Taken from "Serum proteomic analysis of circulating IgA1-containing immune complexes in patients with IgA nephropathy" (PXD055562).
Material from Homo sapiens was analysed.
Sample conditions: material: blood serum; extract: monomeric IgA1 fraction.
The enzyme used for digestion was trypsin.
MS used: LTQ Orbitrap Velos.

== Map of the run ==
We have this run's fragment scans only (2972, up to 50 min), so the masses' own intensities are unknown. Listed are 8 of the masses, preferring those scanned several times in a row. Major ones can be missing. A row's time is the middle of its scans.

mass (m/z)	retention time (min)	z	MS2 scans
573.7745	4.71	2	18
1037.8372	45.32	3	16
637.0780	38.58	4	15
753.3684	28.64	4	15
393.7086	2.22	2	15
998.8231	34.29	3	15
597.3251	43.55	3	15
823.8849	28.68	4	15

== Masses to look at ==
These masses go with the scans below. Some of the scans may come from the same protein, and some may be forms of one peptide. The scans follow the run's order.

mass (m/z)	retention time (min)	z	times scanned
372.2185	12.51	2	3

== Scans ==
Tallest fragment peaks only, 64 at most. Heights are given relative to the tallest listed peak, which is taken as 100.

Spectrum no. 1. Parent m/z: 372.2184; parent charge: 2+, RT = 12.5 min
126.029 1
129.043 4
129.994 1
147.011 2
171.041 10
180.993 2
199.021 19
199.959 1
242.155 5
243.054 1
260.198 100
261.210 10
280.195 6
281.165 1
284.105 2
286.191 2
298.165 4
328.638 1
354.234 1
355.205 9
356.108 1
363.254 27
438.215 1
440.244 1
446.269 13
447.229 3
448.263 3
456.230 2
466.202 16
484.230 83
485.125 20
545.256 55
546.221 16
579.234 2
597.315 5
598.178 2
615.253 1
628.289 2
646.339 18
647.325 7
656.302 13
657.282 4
Fragment matches: 260.20 y2 | 446.27 y4 | 298.17 b3 | 355.21 b4 | 484.23 b5 | 597.32 b6
First choice: PTVGELK
Probability correct: 0.90

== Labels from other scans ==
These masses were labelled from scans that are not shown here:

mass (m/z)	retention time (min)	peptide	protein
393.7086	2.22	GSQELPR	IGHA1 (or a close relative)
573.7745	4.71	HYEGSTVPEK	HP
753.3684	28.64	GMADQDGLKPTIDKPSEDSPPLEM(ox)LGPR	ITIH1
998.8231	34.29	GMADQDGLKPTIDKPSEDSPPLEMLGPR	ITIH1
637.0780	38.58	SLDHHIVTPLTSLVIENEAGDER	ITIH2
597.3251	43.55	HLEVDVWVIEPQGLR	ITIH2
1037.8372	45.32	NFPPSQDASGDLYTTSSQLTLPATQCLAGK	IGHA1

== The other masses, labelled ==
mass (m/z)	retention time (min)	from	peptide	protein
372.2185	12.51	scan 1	PTVGELK	ITIH2
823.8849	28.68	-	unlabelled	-